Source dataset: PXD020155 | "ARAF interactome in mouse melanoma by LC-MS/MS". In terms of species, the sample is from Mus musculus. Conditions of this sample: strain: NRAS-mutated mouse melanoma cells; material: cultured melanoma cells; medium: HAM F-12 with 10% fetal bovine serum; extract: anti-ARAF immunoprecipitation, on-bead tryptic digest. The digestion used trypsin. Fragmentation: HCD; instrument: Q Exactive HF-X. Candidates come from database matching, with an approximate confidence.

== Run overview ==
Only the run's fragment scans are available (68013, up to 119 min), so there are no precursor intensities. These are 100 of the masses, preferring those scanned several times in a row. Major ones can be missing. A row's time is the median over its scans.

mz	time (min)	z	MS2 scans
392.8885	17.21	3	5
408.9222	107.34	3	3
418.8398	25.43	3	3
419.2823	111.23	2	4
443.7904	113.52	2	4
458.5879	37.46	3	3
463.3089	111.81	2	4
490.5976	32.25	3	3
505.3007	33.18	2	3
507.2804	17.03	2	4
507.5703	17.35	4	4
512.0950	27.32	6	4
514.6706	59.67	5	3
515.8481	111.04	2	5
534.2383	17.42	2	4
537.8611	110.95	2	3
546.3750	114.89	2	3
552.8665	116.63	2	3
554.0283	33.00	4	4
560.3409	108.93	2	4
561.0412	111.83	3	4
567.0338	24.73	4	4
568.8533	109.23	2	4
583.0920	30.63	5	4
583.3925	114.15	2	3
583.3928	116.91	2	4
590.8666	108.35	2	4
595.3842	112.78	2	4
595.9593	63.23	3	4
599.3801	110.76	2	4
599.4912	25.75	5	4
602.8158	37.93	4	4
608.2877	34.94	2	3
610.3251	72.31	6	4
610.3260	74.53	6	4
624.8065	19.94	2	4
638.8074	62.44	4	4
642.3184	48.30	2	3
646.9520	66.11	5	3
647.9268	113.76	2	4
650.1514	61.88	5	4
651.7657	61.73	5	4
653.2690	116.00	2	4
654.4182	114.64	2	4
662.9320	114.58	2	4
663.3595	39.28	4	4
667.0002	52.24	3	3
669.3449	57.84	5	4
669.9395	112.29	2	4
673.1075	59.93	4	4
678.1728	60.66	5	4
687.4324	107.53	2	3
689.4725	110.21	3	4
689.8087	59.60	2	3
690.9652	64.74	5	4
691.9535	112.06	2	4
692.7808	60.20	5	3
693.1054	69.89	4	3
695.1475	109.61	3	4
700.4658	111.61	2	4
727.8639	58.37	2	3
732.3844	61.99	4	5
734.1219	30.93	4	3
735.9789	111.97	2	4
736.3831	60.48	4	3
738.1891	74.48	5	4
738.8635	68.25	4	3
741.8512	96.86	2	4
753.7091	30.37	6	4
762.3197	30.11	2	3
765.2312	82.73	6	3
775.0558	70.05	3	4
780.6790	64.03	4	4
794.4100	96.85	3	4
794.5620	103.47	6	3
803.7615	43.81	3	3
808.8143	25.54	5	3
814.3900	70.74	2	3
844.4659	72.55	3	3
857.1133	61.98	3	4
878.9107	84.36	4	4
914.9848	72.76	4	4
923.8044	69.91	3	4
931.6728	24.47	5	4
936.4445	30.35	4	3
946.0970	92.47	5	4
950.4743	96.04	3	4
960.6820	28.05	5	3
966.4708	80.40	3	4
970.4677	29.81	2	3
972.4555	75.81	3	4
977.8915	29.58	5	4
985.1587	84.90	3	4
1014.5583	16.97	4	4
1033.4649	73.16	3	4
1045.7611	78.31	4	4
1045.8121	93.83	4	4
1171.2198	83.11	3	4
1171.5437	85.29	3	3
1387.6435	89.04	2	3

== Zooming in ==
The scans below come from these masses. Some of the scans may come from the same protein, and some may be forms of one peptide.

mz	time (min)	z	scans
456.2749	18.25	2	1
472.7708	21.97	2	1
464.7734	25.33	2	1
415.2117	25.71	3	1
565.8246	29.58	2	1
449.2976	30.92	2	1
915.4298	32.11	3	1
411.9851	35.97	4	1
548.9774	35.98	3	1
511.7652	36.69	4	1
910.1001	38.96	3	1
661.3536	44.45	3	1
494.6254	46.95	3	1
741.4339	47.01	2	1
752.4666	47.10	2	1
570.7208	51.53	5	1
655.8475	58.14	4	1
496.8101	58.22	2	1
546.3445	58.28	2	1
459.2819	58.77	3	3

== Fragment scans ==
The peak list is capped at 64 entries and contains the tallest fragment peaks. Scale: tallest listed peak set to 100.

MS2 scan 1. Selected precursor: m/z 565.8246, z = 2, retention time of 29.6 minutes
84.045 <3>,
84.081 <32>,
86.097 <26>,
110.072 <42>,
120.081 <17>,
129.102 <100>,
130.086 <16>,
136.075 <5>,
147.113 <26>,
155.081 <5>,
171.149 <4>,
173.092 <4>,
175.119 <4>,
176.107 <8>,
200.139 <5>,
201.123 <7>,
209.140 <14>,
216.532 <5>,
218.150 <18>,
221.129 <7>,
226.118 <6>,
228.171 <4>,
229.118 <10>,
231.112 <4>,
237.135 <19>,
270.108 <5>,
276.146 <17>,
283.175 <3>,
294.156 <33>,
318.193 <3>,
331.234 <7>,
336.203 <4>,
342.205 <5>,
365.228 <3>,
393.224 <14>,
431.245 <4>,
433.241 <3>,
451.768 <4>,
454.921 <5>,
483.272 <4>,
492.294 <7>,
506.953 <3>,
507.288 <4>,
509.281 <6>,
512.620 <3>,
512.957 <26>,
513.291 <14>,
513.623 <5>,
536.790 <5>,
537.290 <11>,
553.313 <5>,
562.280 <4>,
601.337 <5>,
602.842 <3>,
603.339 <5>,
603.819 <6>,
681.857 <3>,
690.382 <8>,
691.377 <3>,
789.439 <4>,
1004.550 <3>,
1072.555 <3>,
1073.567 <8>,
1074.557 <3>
Shortlist:
* IDLVKESQAK [0.99]
From: Eukaryotic translation initiation factor 2 subunit 3, X-linked (Eif2s3x, Q9Z0N1) (or a close relative)
Ions assigned: 84.045 -> imm(E-H2O), 84.081 -> imm(K-NH3), 86.097 -> imm(L/I), 129.102 -> y1-H2O, 130.086 -> y1-NH3, 147.113 -> y1, 200.139 -> y2-H2O, 201.123 -> a2, 218.150 -> y2, 229.118 -> b2, 342.205 -> b3, 393.224 -> b7(2+), 433.241 -> y4, 451.768 -> y8(2+), 509.281 -> y9(2+), 562.280 -> y5, 690.382 -> y6, 789.439 -> y7

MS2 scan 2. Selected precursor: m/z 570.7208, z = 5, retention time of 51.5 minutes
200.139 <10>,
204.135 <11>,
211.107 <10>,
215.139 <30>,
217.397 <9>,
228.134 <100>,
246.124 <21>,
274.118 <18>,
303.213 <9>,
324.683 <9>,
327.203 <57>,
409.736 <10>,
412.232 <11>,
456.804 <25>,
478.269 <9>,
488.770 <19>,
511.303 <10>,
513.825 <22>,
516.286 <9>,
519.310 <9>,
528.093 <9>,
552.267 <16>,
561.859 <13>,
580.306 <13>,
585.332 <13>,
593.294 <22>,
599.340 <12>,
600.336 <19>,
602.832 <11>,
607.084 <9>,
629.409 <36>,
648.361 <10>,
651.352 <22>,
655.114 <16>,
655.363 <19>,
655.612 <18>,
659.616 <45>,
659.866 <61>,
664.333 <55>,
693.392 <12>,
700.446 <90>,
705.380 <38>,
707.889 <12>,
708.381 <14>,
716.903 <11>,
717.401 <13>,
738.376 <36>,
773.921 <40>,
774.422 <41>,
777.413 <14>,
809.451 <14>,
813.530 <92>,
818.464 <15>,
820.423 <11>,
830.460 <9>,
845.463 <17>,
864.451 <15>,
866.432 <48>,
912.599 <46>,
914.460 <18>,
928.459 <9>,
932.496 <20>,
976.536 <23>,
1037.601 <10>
Shortlist:
* LTPLSHEVISRQATINIGTIGHVAHGK [0.90]
From: Eukaryotic translation initiation factor 2 subunit 3, X-linked (Eif2s3x, Q9Z0N1)
Ions assigned: 204.135 -> y2, 215.139 -> b2, 324.683 -> y6(2+), 409.736 -> y8(2+), 412.232 -> y4, 478.269 -> b13(3+), 488.770 -> y10(2+), 511.303 -> y5, 648.361 -> y6, 705.380 -> y7, 707.889 -> b13-H2O(2+), 708.381 -> b13-NH3(2+), 716.903 -> b13(2+), 717.401 -> b13(2+)+i, 818.464 -> y8, 976.536 -> y10
Another precursor seems to contribute: LNVLANVIRK [z=2] - 228.134 -> b2, 303.213 -> y2, 327.203 -> b3, 629.409 -> y5, 700.446 -> y6, 813.530 -> y7, 912.599 -> y8

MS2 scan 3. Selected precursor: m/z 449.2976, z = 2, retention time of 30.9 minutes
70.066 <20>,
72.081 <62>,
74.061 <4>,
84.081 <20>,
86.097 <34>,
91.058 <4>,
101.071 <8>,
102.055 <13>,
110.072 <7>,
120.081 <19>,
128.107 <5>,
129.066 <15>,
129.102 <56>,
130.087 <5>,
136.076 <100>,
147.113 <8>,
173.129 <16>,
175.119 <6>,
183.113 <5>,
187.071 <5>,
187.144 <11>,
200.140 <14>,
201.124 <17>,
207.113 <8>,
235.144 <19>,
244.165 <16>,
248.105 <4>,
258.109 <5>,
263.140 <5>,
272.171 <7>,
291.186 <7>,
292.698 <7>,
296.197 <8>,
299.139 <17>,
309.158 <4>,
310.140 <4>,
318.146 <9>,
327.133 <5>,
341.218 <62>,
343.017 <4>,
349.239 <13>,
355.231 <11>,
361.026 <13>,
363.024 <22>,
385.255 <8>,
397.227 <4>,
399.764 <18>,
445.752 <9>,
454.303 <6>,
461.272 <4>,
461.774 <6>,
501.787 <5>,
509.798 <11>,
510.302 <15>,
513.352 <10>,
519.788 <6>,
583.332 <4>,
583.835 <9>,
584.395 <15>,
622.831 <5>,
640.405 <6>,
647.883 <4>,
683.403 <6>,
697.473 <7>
Shortlist:
* VTIAKIPR [0.99]
From: Density-regulated protein (Denr, Q9CQJ6)
Ions assigned: 70.066 -> imm(P), 72.081 -> imm(V), 74.061 -> imm(T), 84.081 -> imm(K-NH3), 86.097 -> imm(L/I), 173.129 -> a2, 175.119 -> y1, 183.113 -> b2-H2O, 201.124 -> b2, 272.171 -> y2, 292.698 -> y5(2+), 296.197 -> b3-H2O, 349.239 -> y6(2+), 385.255 -> y3, 399.764 -> y7(2+), 513.352 -> y4, 697.473 -> y6

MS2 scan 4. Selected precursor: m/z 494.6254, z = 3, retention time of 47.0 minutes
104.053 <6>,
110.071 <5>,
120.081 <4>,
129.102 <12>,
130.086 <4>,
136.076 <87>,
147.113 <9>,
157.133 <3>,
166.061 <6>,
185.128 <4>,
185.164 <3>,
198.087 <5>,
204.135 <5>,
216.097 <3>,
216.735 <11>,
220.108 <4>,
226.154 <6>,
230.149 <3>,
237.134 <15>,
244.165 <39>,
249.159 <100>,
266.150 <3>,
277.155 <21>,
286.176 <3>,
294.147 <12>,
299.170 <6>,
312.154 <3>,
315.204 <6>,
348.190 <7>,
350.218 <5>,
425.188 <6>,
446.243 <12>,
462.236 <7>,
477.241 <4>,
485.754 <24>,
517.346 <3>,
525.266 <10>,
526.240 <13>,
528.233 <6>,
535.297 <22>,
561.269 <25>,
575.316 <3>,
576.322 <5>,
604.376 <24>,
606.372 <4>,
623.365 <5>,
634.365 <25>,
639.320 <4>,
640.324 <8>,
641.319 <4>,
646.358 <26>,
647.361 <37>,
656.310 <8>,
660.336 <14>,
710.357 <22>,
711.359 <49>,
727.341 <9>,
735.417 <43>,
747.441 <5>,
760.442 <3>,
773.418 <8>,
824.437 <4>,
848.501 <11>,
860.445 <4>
Shortlist:
* VHIGQVIMSIRTK [0.99]
From: Large ribosomal subunit protein uL16 (Rpl10, Q6ZWV3) (or a close relative)
Ions assigned: 104.053 -> imm(M), 110.071 -> imm(H), 129.102 -> y1-H2O, 130.086 -> y1-NH3, 147.113 -> y1, 230.149 -> y2-H2O, 237.134 -> b2, 299.170 -> internal-IGQ, 350.218 -> b3, 517.346 -> y4, 535.297 -> b5, 604.376 -> y5, 606.372 -> a6, 623.365 -> y11(2+), 634.365 -> b6, 735.417 -> y6, 848.501 -> y7
Another precursor seems to contribute: YIAITMM[Oxidation]K [z=2] - 277.155 -> b2, 294.147 -> y2, 348.190 -> b3, 425.188 -> y3, 639.320 -> y5, 710.357 -> y6

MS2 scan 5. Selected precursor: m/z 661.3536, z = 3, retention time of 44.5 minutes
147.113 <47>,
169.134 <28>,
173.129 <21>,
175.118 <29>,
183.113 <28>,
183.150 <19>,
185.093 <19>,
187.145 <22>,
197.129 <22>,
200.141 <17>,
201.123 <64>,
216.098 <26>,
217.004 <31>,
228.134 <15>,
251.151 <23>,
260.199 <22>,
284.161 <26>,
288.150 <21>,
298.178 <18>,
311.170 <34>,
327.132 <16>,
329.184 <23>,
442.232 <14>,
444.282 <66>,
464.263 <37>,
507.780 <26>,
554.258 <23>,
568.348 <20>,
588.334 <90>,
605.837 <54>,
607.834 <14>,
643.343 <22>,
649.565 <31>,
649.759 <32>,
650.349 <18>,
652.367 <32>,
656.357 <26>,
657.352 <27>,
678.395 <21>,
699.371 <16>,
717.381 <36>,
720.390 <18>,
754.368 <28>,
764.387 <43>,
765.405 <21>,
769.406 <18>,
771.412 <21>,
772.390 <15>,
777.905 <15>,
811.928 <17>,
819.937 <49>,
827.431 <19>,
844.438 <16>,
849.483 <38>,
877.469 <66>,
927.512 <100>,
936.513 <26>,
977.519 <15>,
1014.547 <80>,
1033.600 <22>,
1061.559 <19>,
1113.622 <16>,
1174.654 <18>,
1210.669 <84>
Shortlist:
* LSQVN[Deamidated]GATPVSPIEPESKK [0.99]
From: Myb-binding protein 1A (Mybbp1a, Q7TPV4)
Ions assigned: 147.113 -> y1, 169.134 -> internal-PV-CO, 173.129 -> a2, 183.113 -> b2-H2O, 185.093 -> internal-SP, 197.129 -> internal-PV, 200.141 -> internal-QV-CO, 201.123 -> b2, 216.098 -> internal-SQ, 228.134 -> internal-QV, 284.161 -> internal-PVS, 298.178 -> internal-TPV, 311.170 -> b3-H2O, 329.184 -> b3, 442.232 -> internal-PESK, 464.263 -> y8(2+), 507.780 -> y9(2+), 588.334 -> y5, 605.837 -> y11(2+), 656.357 -> y12(2+), 699.371 -> y6-H2O, 717.381 -> y6, 720.390 -> y14(2+), 754.368 -> b8-H2O, 769.406 -> y15-NH3(2+), 772.390 -> b8, 777.905 -> y15(2+), 827.431 -> y16(2+), 927.512 -> y8, 1014.547 -> y9, 1113.622 -> y10, 1210.669 -> y11

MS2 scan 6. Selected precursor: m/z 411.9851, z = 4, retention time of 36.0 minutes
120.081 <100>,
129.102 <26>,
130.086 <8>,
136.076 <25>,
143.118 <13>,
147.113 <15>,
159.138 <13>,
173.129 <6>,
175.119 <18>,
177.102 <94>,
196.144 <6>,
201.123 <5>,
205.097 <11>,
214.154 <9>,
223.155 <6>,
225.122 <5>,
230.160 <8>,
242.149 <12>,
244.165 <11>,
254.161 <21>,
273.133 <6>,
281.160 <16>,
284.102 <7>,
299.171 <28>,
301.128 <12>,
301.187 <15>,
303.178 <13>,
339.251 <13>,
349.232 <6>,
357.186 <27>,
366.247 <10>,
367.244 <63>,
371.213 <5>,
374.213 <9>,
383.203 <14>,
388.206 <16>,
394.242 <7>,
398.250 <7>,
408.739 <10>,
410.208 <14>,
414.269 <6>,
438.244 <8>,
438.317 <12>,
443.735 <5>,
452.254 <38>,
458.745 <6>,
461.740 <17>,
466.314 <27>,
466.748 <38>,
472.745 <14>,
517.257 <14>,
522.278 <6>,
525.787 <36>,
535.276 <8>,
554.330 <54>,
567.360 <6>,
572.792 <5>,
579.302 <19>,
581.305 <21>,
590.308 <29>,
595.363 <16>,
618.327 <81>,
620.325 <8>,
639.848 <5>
Shortlist:
* RPIVEFSLEDRRK [0.99]
From: RNA binding motif protein 28 (Rbm28, Q8R2W6)
Ions assigned: 120.081 -> imm(F), 129.102 -> y1-H2O, 130.086 -> y1-NH3, 147.113 -> y1, 175.119 -> b3-H2O(2+), 230.160 -> y3(2+), 254.161 -> b2, 339.251 -> a3, 349.232 -> b3-H2O, 367.244 -> b3, 408.739 -> y6(2+), 438.317 -> a4, 443.735 -> y7-NH3(2+), 452.254 -> y7(2+), 466.314 -> b4, 525.787 -> y8(2+), 567.360 -> a5, 581.305 -> y9-H2O(2+), 590.308 -> y9(2+), 595.363 -> b5, 639.848 -> y10(2+)

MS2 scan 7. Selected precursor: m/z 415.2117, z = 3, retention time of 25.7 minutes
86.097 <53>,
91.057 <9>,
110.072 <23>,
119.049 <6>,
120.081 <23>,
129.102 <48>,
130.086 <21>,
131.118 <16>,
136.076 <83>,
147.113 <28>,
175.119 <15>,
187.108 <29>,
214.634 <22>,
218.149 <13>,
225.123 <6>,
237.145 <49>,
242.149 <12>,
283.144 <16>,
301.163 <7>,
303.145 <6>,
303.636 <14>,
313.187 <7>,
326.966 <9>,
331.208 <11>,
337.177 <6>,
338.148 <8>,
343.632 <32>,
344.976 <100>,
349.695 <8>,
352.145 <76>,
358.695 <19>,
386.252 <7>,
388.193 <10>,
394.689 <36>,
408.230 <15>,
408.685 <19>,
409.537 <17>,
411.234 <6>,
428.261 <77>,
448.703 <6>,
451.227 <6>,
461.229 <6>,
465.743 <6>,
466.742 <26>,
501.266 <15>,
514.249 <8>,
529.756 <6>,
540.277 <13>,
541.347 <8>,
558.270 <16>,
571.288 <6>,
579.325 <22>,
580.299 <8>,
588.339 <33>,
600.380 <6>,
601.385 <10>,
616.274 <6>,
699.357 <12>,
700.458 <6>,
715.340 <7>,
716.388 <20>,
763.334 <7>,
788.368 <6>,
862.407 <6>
Shortlist:
* KGHAVGDIPGVR and a calcium ion in place of two protons (+37.947 Da), position not fixed by the fragments [0.90]
From: Small ribosomal subunit protein uS12 (Rps23, P62267)
Ions assigned: 86.097 -> imm(L/I), 110.072 -> imm(H), 175.119 -> y1, 214.634 -> y4(2+), 331.208 -> y3, 343.632 -> b7-NH3(2+), 352.145 -> b7(2+), 408.685 -> b8(2+), 409.537 -> parent-NH3(3+), 411.234 -> y4-NH3, 428.261 -> y4, 448.703 -> b9-NH3(2+), 461.229 -> y9(2+), 529.756 -> y10(2+), 541.347 -> y5, 558.270 -> y11(2+)

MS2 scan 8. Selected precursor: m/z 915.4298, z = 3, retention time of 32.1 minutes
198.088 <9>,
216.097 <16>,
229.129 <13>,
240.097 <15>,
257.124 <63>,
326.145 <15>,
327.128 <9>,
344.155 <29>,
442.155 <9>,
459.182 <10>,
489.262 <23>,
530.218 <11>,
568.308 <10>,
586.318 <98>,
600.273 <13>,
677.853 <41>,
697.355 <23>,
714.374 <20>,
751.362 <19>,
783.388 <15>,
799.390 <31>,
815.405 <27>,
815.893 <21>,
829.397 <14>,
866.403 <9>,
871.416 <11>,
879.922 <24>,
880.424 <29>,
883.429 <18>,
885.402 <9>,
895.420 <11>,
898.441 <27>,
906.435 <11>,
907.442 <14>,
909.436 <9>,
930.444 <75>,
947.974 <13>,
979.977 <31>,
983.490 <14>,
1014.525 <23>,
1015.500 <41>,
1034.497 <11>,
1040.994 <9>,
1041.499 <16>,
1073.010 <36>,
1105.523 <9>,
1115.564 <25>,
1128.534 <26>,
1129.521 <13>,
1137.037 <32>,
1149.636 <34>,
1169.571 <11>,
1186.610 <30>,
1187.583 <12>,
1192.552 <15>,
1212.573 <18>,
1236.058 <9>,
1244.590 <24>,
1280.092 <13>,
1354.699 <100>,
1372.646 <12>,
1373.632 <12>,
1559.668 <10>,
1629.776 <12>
Shortlist:
* NAASQQDAVTEGAM[Oxidation]PAATGKDQPPSTGK [0.99]
From: Myb-binding protein 1A (Mybbp1a, Q7TPV4)
Ions assigned: 198.088 -> internal-SQ-H2O, 216.097 -> internal-SQ, 229.129 -> a3, 240.097 -> b3-NH3, 257.124 -> b3, 326.145 -> b4-H2O, 327.128 -> b4-NH3, 344.155 -> b4, 459.182 -> internal-SQQD, 489.262 -> y5, 568.308 -> y6-H2O, 586.318 -> y6, 600.273 -> b6, 677.853 -> y14(2+), 697.355 -> y7-NH3, 714.374 -> y7, 751.362 -> y15(2+), 815.405 -> y17(2+), 829.397 -> y8, 871.416 -> y18-NH3(2+), 879.922 -> y18(2+), 880.424 -> y18(2+)+i, 885.402 -> b9, 898.441 -> y19-CH4SO(2+), 909.436 -> parent-H2O(3+), 930.444 -> y19(2+), 947.974 -> y20-CH4SO(2+), 979.977 -> y20(2+), 983.490 -> y21-CH4SO(2+), 1014.525 -> y10, 1015.500 -> y21(2+), 1073.010 -> y22(2+), 1115.564 -> y11, 1128.534 -> b23(2+), 1137.037 -> y23(2+), 1169.571 -> y12-NH3, 1186.610 -> y12, 1192.552 -> y24-NH3(2+), 1236.058 -> y25-NH3(2+), 1244.590 -> y25(2+), 1280.092 -> y26(2+), 1354.699 -> y14, 1372.646 -> parent(2+), 1629.776 -> y17

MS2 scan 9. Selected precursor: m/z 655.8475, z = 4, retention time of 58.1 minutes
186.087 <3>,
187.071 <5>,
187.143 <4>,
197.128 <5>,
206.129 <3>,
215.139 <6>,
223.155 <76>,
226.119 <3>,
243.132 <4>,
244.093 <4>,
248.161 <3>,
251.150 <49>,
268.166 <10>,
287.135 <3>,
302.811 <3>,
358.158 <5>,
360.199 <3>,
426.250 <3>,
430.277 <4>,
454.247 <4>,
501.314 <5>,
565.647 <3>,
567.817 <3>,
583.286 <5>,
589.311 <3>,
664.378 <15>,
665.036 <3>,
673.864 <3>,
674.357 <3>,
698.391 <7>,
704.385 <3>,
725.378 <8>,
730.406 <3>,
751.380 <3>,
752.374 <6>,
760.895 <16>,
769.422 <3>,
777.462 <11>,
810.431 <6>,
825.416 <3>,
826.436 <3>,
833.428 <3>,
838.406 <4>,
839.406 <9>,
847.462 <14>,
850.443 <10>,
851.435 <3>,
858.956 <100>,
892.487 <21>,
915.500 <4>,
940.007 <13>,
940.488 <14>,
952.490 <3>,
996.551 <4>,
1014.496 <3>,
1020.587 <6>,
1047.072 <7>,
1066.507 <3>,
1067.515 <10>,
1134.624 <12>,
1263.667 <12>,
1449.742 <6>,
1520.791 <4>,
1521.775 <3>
Shortlist:
* AGGEGGVTLGQPHLSRQDLATLDVTK [0.90]
From: Eukaryotic translation initiation factor 2 subunit 3, X-linked (Eif2s3x, Q9Z0N1)
Ions assigned: 186.087 -> b3, 248.161 -> y2, 673.864 -> y12(2+), 698.391 -> y19(3+), 730.406 -> y13(2+), 769.422 -> y22(3+), 825.416 -> b25(3+), 847.462 -> y15(2+), 850.443 -> y25(3+), 940.007 -> y17(2+), 996.551 -> y18(2+), 1047.072 -> y19(2+)
Another precursor seems to contribute: HIPVAWENKDIYAAAIR [z=3] - 251.150 -> b2, 430.277 -> y4, 501.314 -> y5, 664.378 -> y6, 704.385 -> b6, 777.462 -> y7, 833.428 -> b7, 892.487 -> y8, 1020.587 -> y9, 1134.624 -> y10, 1263.667 -> y11, 1449.742 -> y12, 1520.791 -> y13

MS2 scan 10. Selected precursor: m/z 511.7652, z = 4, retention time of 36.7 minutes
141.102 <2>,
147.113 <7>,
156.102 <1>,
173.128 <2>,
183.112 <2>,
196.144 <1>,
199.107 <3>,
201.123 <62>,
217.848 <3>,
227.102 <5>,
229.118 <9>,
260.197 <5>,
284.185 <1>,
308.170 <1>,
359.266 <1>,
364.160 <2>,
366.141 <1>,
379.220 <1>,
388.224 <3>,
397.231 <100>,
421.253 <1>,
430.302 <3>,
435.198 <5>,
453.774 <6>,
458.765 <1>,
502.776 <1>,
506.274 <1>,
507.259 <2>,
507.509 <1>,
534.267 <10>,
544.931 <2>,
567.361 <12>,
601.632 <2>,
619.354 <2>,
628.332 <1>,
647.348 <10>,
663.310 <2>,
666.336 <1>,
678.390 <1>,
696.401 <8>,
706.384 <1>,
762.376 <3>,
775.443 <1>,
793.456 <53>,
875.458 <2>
Shortlist: not identified

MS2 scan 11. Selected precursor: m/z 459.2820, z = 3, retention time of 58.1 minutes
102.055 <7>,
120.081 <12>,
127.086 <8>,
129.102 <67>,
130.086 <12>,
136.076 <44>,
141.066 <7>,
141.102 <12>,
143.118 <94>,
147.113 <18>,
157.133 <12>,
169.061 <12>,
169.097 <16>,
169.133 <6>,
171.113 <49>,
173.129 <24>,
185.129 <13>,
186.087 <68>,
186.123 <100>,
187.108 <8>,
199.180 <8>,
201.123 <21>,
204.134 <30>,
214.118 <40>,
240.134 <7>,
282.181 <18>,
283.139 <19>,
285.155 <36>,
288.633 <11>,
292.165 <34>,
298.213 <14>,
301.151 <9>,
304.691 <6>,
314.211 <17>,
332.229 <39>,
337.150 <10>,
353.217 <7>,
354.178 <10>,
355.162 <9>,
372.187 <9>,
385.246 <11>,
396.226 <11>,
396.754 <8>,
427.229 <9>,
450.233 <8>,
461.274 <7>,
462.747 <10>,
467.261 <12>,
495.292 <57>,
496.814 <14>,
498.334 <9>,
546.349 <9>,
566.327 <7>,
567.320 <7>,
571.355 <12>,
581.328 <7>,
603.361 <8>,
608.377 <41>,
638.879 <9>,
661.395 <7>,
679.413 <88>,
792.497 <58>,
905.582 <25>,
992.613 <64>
Shortlist:
* VANVSLLALYKGK [0.99]
From: Small ribosomal subunit protein uS12 (Rps23, P62267)
Ions assigned: 129.102 -> y1-H2O, 130.086 -> y1-NH3, 136.076 -> imm(Y), 143.118 -> a2, 147.113 -> y1, 157.133 -> internal-LA-CO, 171.113 -> b2, 173.129 -> internal-SL-CO, 185.129 -> internal-LA, 186.087 -> internal-AN, 186.123 -> y2-H2O, 187.108 -> y2-NH3, 201.123 -> internal-SL, 204.134 -> y2, 214.118 -> internal-NV, 283.139 -> internal-NVS-H2O, 285.155 -> b3, 292.165 -> internal-YK, 298.213 -> internal-LLA, 301.151 -> internal-NVS, 304.691 -> y5(2+), 332.229 -> y3, 372.187 -> internal-ANVS, 385.246 -> internal-SLLA, 396.754 -> y7(2+), 461.274 -> internal-LALY, 495.292 -> y4, 496.814 -> y9(2+), 546.349 -> y10(2+), 566.327 -> b6-H2O, 603.361 -> y11(2+), 608.377 -> y5, 638.879 -> y12(2+), 679.413 -> y6, 792.497 -> y7, 905.582 -> y8, 992.613 -> y9

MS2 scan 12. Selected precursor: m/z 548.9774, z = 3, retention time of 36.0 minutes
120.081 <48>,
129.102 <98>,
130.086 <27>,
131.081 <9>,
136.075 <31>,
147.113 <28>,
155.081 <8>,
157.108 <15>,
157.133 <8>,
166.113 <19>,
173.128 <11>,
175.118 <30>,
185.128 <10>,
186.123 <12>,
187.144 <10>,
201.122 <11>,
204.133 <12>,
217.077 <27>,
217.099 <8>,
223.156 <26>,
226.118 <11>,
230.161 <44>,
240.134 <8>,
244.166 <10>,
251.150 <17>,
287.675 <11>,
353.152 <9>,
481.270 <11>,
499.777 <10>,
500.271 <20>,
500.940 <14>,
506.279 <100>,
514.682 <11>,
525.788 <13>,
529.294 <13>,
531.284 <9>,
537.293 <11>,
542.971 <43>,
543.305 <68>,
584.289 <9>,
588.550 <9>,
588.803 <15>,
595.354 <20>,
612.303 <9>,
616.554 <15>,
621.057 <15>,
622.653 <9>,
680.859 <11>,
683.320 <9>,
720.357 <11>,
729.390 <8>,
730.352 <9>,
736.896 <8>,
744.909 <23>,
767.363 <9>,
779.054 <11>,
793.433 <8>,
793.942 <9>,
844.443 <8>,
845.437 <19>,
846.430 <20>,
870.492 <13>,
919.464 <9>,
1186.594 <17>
The same neutral mass as scan 6, at another charge and at about the same time. The peaks in common include that scan's b5, y1, y3(2+) and y8(2+).
Shortlist:
* RPIVEFSLEDRRK [0.90]
From: RNA binding motif protein 28 (Rbm28, Q8R2W6)
Ions assigned: 120.081 -> imm(F), 129.102 -> y1-H2O, 130.086 -> y1-NH3, 147.113 -> y1, 175.118 -> b3-H2O(2+), 230.161 -> y3(2+), 287.675 -> y4(2+), 525.788 -> y8(2+), 542.971 -> parent-H2O(3+), 543.305 -> parent-NH3(3+), 595.354 -> b5, 744.909 -> y12(2+)

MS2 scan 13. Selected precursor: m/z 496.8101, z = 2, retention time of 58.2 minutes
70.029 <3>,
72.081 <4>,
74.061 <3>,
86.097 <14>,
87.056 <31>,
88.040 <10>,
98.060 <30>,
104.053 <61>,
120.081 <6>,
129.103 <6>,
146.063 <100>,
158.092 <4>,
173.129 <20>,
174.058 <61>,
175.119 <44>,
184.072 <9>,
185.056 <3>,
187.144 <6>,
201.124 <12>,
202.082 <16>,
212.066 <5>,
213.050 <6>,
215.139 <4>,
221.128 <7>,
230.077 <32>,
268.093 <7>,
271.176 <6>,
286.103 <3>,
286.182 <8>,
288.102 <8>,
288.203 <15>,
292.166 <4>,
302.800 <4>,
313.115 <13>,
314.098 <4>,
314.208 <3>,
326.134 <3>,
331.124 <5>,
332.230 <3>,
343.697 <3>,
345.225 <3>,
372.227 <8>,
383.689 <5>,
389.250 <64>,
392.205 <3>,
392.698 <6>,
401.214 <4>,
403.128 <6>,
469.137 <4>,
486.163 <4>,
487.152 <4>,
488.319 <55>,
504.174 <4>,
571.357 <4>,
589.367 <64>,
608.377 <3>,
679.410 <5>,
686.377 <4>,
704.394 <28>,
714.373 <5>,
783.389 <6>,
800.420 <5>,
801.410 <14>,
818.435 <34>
Shortlist: none found

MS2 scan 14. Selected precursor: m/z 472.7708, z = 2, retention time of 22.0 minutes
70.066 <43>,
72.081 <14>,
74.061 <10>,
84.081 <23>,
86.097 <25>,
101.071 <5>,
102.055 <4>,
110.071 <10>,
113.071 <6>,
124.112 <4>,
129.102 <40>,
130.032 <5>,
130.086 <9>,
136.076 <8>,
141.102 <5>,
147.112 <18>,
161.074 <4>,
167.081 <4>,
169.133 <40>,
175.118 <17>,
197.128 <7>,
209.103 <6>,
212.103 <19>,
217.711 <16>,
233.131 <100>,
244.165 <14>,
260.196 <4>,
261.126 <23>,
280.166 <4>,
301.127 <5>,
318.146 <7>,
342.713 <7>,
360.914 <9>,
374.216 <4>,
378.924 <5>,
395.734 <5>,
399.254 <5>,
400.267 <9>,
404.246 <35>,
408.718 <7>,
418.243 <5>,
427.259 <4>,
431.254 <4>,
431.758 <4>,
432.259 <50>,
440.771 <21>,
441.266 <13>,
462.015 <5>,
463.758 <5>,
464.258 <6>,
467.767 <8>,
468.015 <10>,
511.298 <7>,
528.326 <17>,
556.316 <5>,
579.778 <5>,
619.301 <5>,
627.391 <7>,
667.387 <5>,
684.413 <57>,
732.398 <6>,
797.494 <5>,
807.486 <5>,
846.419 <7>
Shortlist:
* M[Oxidation]LGVQRPK [0.99]
From: Myb-binding protein 1A (Mybbp1a, Q7TPV4)
Ions assigned: 70.066 -> imm(P), 72.081 -> imm(V), 84.081 -> imm(K-NH3), 86.097 -> imm(L/I), 101.071 -> imm(Q), 129.102 -> y1-H2O, 130.086 -> y1-NH3, 147.112 -> y1, 197.128 -> b2-CH4SO, 233.131 -> a2, 244.165 -> y2, 261.126 -> b2, 318.146 -> b3, 342.713 -> y6(2+), 399.254 -> y7(2+), 400.267 -> y3, 440.771 -> parent-CH4SO(2+), 463.758 -> parent-H2O(2+), 464.258 -> parent-NH3(2+), 511.298 -> y4-NH3, 528.326 -> y4, 627.391 -> y5, 667.387 -> y6-NH3, 684.413 -> y6, 797.494 -> y7

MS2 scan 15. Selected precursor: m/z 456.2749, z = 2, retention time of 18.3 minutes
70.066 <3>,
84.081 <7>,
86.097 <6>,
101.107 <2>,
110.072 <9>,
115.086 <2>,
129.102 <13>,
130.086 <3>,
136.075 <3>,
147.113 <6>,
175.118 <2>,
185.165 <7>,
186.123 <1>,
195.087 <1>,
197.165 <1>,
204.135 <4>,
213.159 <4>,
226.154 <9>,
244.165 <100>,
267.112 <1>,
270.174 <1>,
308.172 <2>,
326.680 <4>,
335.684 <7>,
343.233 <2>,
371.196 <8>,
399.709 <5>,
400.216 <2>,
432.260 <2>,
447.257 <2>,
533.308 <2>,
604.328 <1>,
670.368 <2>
Shortlist:
* KIHTREK [0.95]
From: AA987161 protein (Zfp729b, Q80VN4)
Ions assigned: 84.081 -> imm(K-NH3), 86.097 -> imm(L/I), 101.107 -> a1, 110.072 -> imm(H), 129.102 -> y1-H2O, 130.086 -> y1-NH3, 147.113 -> y1, 326.680 -> y5-H2O(2+), 335.684 -> y5(2+), 432.260 -> y3, 533.308 -> y4, 670.368 -> y5

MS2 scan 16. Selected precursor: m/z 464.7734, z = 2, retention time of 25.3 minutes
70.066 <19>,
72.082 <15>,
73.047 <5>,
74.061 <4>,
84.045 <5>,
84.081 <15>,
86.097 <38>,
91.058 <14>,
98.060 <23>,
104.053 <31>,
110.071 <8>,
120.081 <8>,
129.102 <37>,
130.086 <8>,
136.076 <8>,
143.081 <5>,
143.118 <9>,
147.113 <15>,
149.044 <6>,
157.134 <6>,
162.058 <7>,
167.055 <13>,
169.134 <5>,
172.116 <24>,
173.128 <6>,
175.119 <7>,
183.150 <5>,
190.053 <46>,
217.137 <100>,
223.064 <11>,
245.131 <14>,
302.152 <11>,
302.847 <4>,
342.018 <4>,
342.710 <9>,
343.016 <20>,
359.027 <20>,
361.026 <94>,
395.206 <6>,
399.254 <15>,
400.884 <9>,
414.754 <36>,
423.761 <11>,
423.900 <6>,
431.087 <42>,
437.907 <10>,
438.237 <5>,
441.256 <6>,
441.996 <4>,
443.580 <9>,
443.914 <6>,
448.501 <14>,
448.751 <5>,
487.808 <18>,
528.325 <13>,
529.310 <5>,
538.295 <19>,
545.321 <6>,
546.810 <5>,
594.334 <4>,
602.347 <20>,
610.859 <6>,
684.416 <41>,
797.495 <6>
Against scan 14, this peptide measures about 15.99 Da lighter. The peaks in common include that scan's y1, y4, y6, y6(2+), y7 and y7(2+). Moved by the same mass: scan 14's b2 to 245.131, b3 to 302.152.
Shortlist:
* MLGVQRPK [0.99]
From: Myb-binding protein 1A (Mybbp1a, Q7TPV4)
Ions assigned: 70.066 -> imm(P), 72.082 -> imm(V), 84.045 -> imm(Q-NH3), 84.081 -> imm(K-NH3), 86.097 -> imm(L/I), 104.053 -> imm(M), 129.102 -> y1-H2O, 130.086 -> y1-NH3, 147.113 -> y1, 217.137 -> a2, 245.131 -> b2, 302.152 -> b3, 342.710 -> y6(2+), 399.254 -> y7(2+), 441.256 -> internal-GVQR, 528.325 -> y4, 684.416 -> y6, 797.495 -> y7

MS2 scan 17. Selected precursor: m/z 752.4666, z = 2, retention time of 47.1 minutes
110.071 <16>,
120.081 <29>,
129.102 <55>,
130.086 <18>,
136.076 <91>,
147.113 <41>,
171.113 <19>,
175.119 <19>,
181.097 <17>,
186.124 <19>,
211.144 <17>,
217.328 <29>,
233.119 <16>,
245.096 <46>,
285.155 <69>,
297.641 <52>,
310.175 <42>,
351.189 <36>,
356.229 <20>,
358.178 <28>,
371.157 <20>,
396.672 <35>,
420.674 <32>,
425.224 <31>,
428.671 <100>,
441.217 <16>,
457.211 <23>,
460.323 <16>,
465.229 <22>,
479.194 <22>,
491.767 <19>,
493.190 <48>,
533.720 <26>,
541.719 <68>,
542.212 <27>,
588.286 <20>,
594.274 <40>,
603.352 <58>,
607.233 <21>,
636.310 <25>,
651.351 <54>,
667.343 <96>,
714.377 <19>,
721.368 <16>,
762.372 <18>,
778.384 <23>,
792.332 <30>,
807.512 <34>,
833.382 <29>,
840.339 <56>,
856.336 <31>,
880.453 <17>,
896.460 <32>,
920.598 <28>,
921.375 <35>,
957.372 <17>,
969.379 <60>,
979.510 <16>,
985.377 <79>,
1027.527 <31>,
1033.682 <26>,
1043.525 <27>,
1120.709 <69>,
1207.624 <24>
Against scan 11, the neutral mass is about 128.09 Da heavier. Recurring here: scan 11's b2, b3 and y1. Moved by the same mass: scan 11's y3 to 460.323 (y4 here), y6 to 807.512 (y7 here), y7 to 920.598 (y8 here), y8 to 1033.682 (y9 here), y9 to 1120.709 (y10 here).
Shortlist:
* VANVSLLALYKGKK [0.99]
From: Small ribosomal subunit protein uS12 (Rps23, P62267)
Ions assigned: 129.102 -> y1-H2O, 130.086 -> y1-NH3, 136.076 -> imm(Y), 147.113 -> y1, 171.113 -> b2, 285.155 -> b3, 460.323 -> y4, 807.512 -> y7, 920.598 -> y8, 1033.682 -> y9, 1120.709 -> y10
Another precursor seems to contribute: RGHNEM[Oxidation]DEPM[Oxidation]FTQPLMYK [z=3] - 310.175 -> y2, 351.189 -> b3, 441.217 -> y3, 465.229 -> b4, 594.274 -> b5, 651.351 -> y5, 856.336 -> b7, 880.453 -> y7, 985.377 -> b8, 1027.527 -> y8

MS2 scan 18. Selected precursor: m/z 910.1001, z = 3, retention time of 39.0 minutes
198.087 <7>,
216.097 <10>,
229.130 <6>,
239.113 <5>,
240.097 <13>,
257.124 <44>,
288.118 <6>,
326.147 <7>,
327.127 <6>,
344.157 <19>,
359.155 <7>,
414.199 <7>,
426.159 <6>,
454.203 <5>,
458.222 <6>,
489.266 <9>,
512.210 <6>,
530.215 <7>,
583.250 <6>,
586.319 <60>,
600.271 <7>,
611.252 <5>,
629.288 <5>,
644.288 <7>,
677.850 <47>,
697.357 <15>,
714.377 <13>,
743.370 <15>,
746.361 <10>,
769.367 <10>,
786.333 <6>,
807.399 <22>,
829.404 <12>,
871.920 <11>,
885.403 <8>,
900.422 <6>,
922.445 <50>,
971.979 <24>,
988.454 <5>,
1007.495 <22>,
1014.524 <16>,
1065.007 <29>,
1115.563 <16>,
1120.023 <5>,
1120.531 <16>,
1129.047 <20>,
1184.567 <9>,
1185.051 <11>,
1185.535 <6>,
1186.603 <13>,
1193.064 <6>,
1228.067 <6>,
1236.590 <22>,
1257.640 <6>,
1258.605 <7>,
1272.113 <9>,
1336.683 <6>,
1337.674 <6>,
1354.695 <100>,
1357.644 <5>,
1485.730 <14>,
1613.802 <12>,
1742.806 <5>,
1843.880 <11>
Relative to scan 8, this peptide measures about 15.99 Da lighter. The peaks in common include scan 8's y6, y7, y8, y10, y11, y12, y14 and y14(2+). Moved by the same mass, divided by the ion's charge: that scan's y15(2+) to 743.370, y17 to 1613.802, y17(2+) to 807.399, y18(2+) to 871.920, y19(2+) to 922.445.
Shortlist:
* NAASQQDAVTEGAMPAATGKDQPPSTGK [0.99]
From: Myb-binding protein 1A (Mybbp1a, Q7TPV4)
Ions assigned: 198.087 -> internal-SQ-H2O, 216.097 -> internal-SQ, 229.130 -> a3, 239.113 -> b3-H2O, 240.097 -> b3-NH3, 257.124 -> b3, 288.118 -> internal-TEG, 326.147 -> b4-H2O, 327.127 -> b4-NH3, 344.157 -> b4, 359.155 -> internal-TEGA, 414.199 -> internal-QDAV, 454.203 -> b5-H2O, 489.266 -> y5, 583.250 -> b6-NH3, 586.319 -> y6, 600.271 -> b6, 677.850 -> y14(2+), 697.357 -> y7-NH3, 714.377 -> y7, 743.370 -> y15(2+), 786.333 -> b8, 807.399 -> y17(2+), 829.404 -> y8, 871.920 -> y18(2+), 885.403 -> b9, 922.445 -> y19(2+), 971.979 -> y20(2+), 1007.495 -> y21(2+), 1014.524 -> y10, 1065.007 -> y22(2+), 1115.563 -> y11, 1120.023 -> y23-H2O(2+), 1129.047 -> y23(2+), 1184.567 -> y24-NH3(2+), 1186.603 -> y12, 1193.064 -> y24(2+), 1228.067 -> y25-NH3(2+), 1236.590 -> y25(2+), 1257.640 -> y13, 1272.113 -> y26(2+), 1336.683 -> y14-H2O, 1337.674 -> y14-NH3, 1354.695 -> y14, 1485.730 -> y15, 1613.802 -> y17, 1843.880 -> y19

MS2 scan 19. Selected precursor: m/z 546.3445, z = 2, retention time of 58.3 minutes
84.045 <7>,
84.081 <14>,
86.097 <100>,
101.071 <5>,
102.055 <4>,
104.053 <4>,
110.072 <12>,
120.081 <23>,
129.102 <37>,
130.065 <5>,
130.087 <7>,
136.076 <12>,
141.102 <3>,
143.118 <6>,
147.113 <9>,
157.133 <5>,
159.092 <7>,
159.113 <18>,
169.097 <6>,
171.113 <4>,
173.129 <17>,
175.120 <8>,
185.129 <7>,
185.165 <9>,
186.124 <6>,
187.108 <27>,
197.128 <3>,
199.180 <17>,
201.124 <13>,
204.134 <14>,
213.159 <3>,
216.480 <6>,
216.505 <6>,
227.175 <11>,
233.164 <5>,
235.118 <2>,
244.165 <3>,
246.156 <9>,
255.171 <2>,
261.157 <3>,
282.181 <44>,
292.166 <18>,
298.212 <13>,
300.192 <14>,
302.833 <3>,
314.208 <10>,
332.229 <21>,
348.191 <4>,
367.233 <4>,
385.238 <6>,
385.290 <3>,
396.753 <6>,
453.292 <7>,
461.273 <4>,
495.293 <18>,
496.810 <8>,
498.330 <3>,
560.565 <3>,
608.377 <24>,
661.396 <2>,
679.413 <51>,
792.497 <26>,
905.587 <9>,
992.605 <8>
Relative to scan 11, this peptide measures about 284.15 Da lighter. The peaks in common include scan 11's y4, y5, y6, y7, y7(2+), y8, y9 and y9(2+).
Shortlist:
* VSLLALYKGK [0.99]
From: Small ribosomal subunit protein uS12 (Rps23, P62267)
Ions assigned: 84.081 -> imm(K-NH3), 86.097 -> imm(L/I), 129.102 -> y1-H2O, 130.087 -> y1-NH3, 136.076 -> imm(Y), 147.113 -> y1, 157.133 -> internal-LA-CO, 159.113 -> a2, 169.097 -> b2-H2O, 173.129 -> internal-SL-CO, 185.129 -> internal-LA, 186.124 -> y2-H2O, 187.108 -> b2, 199.180 -> internal-LL-CO, 201.124 -> internal-SL, 204.134 -> y2, 227.175 -> internal-LL, 282.181 -> b3-H2O, 292.166 -> internal-YK, 298.212 -> internal-LLA, 300.192 -> b3, 314.208 -> internal-SLL, 332.229 -> y3, 348.191 -> internal-ALY, 396.753 -> y7(2+), 453.292 -> y8(2+), 461.273 -> internal-LALY, 495.293 -> y4, 496.810 -> y9(2+), 608.377 -> y5, 679.413 -> y6, 792.497 -> y7, 905.587 -> y8, 992.605 -> y9

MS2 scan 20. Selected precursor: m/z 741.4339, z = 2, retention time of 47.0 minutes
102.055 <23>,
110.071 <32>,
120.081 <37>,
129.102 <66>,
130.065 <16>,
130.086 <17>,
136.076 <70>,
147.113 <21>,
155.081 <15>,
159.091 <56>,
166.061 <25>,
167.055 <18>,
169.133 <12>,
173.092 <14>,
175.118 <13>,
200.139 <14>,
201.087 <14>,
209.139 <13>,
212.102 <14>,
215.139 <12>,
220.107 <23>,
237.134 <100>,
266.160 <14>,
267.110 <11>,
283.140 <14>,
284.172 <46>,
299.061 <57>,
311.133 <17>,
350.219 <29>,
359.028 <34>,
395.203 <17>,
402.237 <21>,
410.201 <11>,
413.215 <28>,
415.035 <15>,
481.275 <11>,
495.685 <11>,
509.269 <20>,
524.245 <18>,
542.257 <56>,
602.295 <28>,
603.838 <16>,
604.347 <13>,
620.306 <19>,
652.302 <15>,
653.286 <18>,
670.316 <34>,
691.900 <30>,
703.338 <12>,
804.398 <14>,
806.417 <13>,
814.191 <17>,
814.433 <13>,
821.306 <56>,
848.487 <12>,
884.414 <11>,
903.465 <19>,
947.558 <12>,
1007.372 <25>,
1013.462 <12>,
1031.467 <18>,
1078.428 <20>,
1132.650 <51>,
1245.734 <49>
Same neutral mass as scan 4, in a different charge state and at about the same time. Recurring here: scan 4's b2, b3 and y1.
Shortlist:
* VHIGQVIMSIRTK [0.99]
From: Large ribosomal subunit protein uL16 (Rpl10, Q6ZWV3) (or a close relative)
Ions assigned: 110.071 -> imm(H), 129.102 -> y1-H2O, 130.086 -> y1-NH3, 147.113 -> y1, 209.139 -> a2, 237.134 -> b2, 350.219 -> b3, 691.900 -> y12(2+), 1132.650 -> y10, 1245.734 -> y11

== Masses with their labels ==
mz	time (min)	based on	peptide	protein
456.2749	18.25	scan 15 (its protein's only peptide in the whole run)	KIHTREK	Zfp729b (rests on one peptide)
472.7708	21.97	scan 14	M[Oxidation]LGVQRPK	Mybbp1a
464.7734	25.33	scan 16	MLGVQRPK	Mybbp1a
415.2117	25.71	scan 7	KGHAVGDIPGVR plus a calcium ion in place of two protons (+37.947 Da), site not determined	Rps23
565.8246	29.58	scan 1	IDLVKESQAK	Eif2s3x (or a close relative)
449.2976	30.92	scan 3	VTIAKIPR	Denr
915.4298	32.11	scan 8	NAASQQDAVTEGAM[Oxidation]PAATGKDQPPSTGK	Mybbp1a
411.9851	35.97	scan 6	RPIVEFSLEDRRK	Rbm28
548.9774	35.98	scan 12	RPIVEFSLEDRRK	Rbm28
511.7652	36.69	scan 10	no label	-
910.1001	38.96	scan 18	NAASQQDAVTEGAMPAATGKDQPPSTGK	Mybbp1a
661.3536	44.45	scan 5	LSQVN[Deamidated]GATPVSPIEPESKK	Mybbp1a
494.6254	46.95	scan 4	VHIGQVIMSIRTK	Rpl10 (or a close relative)
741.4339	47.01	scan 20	VHIGQVIMSIRTK	Rpl10 (or a close relative)
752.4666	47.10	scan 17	VANVSLLALYKGKK	Rps23
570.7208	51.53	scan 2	LTPLSHEVISRQATINIGTIGHVAHGK	Eif2s3x
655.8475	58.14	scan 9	AGGEGGVTLGQPHLSRQDLATLDVTK	Eif2s3x
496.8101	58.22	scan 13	no label	-
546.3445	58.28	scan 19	VSLLALYKGK	Rps23
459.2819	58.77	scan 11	VANVSLLALYKGK	Rps23

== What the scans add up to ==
- Scans 1, 2 and 9: 3 peptides of Eukaryotic translation initiation factor 2 subunit 3, X-linked (Eif2s3x, Q9Z0N1). These scans cover residues 2-54 and 192-201 of its 472 residues. 1 of the peptides could also come from a close relative.
- Scans 5, 8, 14, 16 and 18: 3 peptides of Myb-binding protein 1A (Mybbp1a, Q7TPV4). These scans cover residues 1142-1149, 1195-1222 and 1270-1288 of its 1344 residues.
- Scans 7, 11, 17 and 19: 4 peptides of Small ribosomal subunit protein uS12 (Rps23, P62267). These scans cover residues 108-119 and 125-138 of its 143 residues.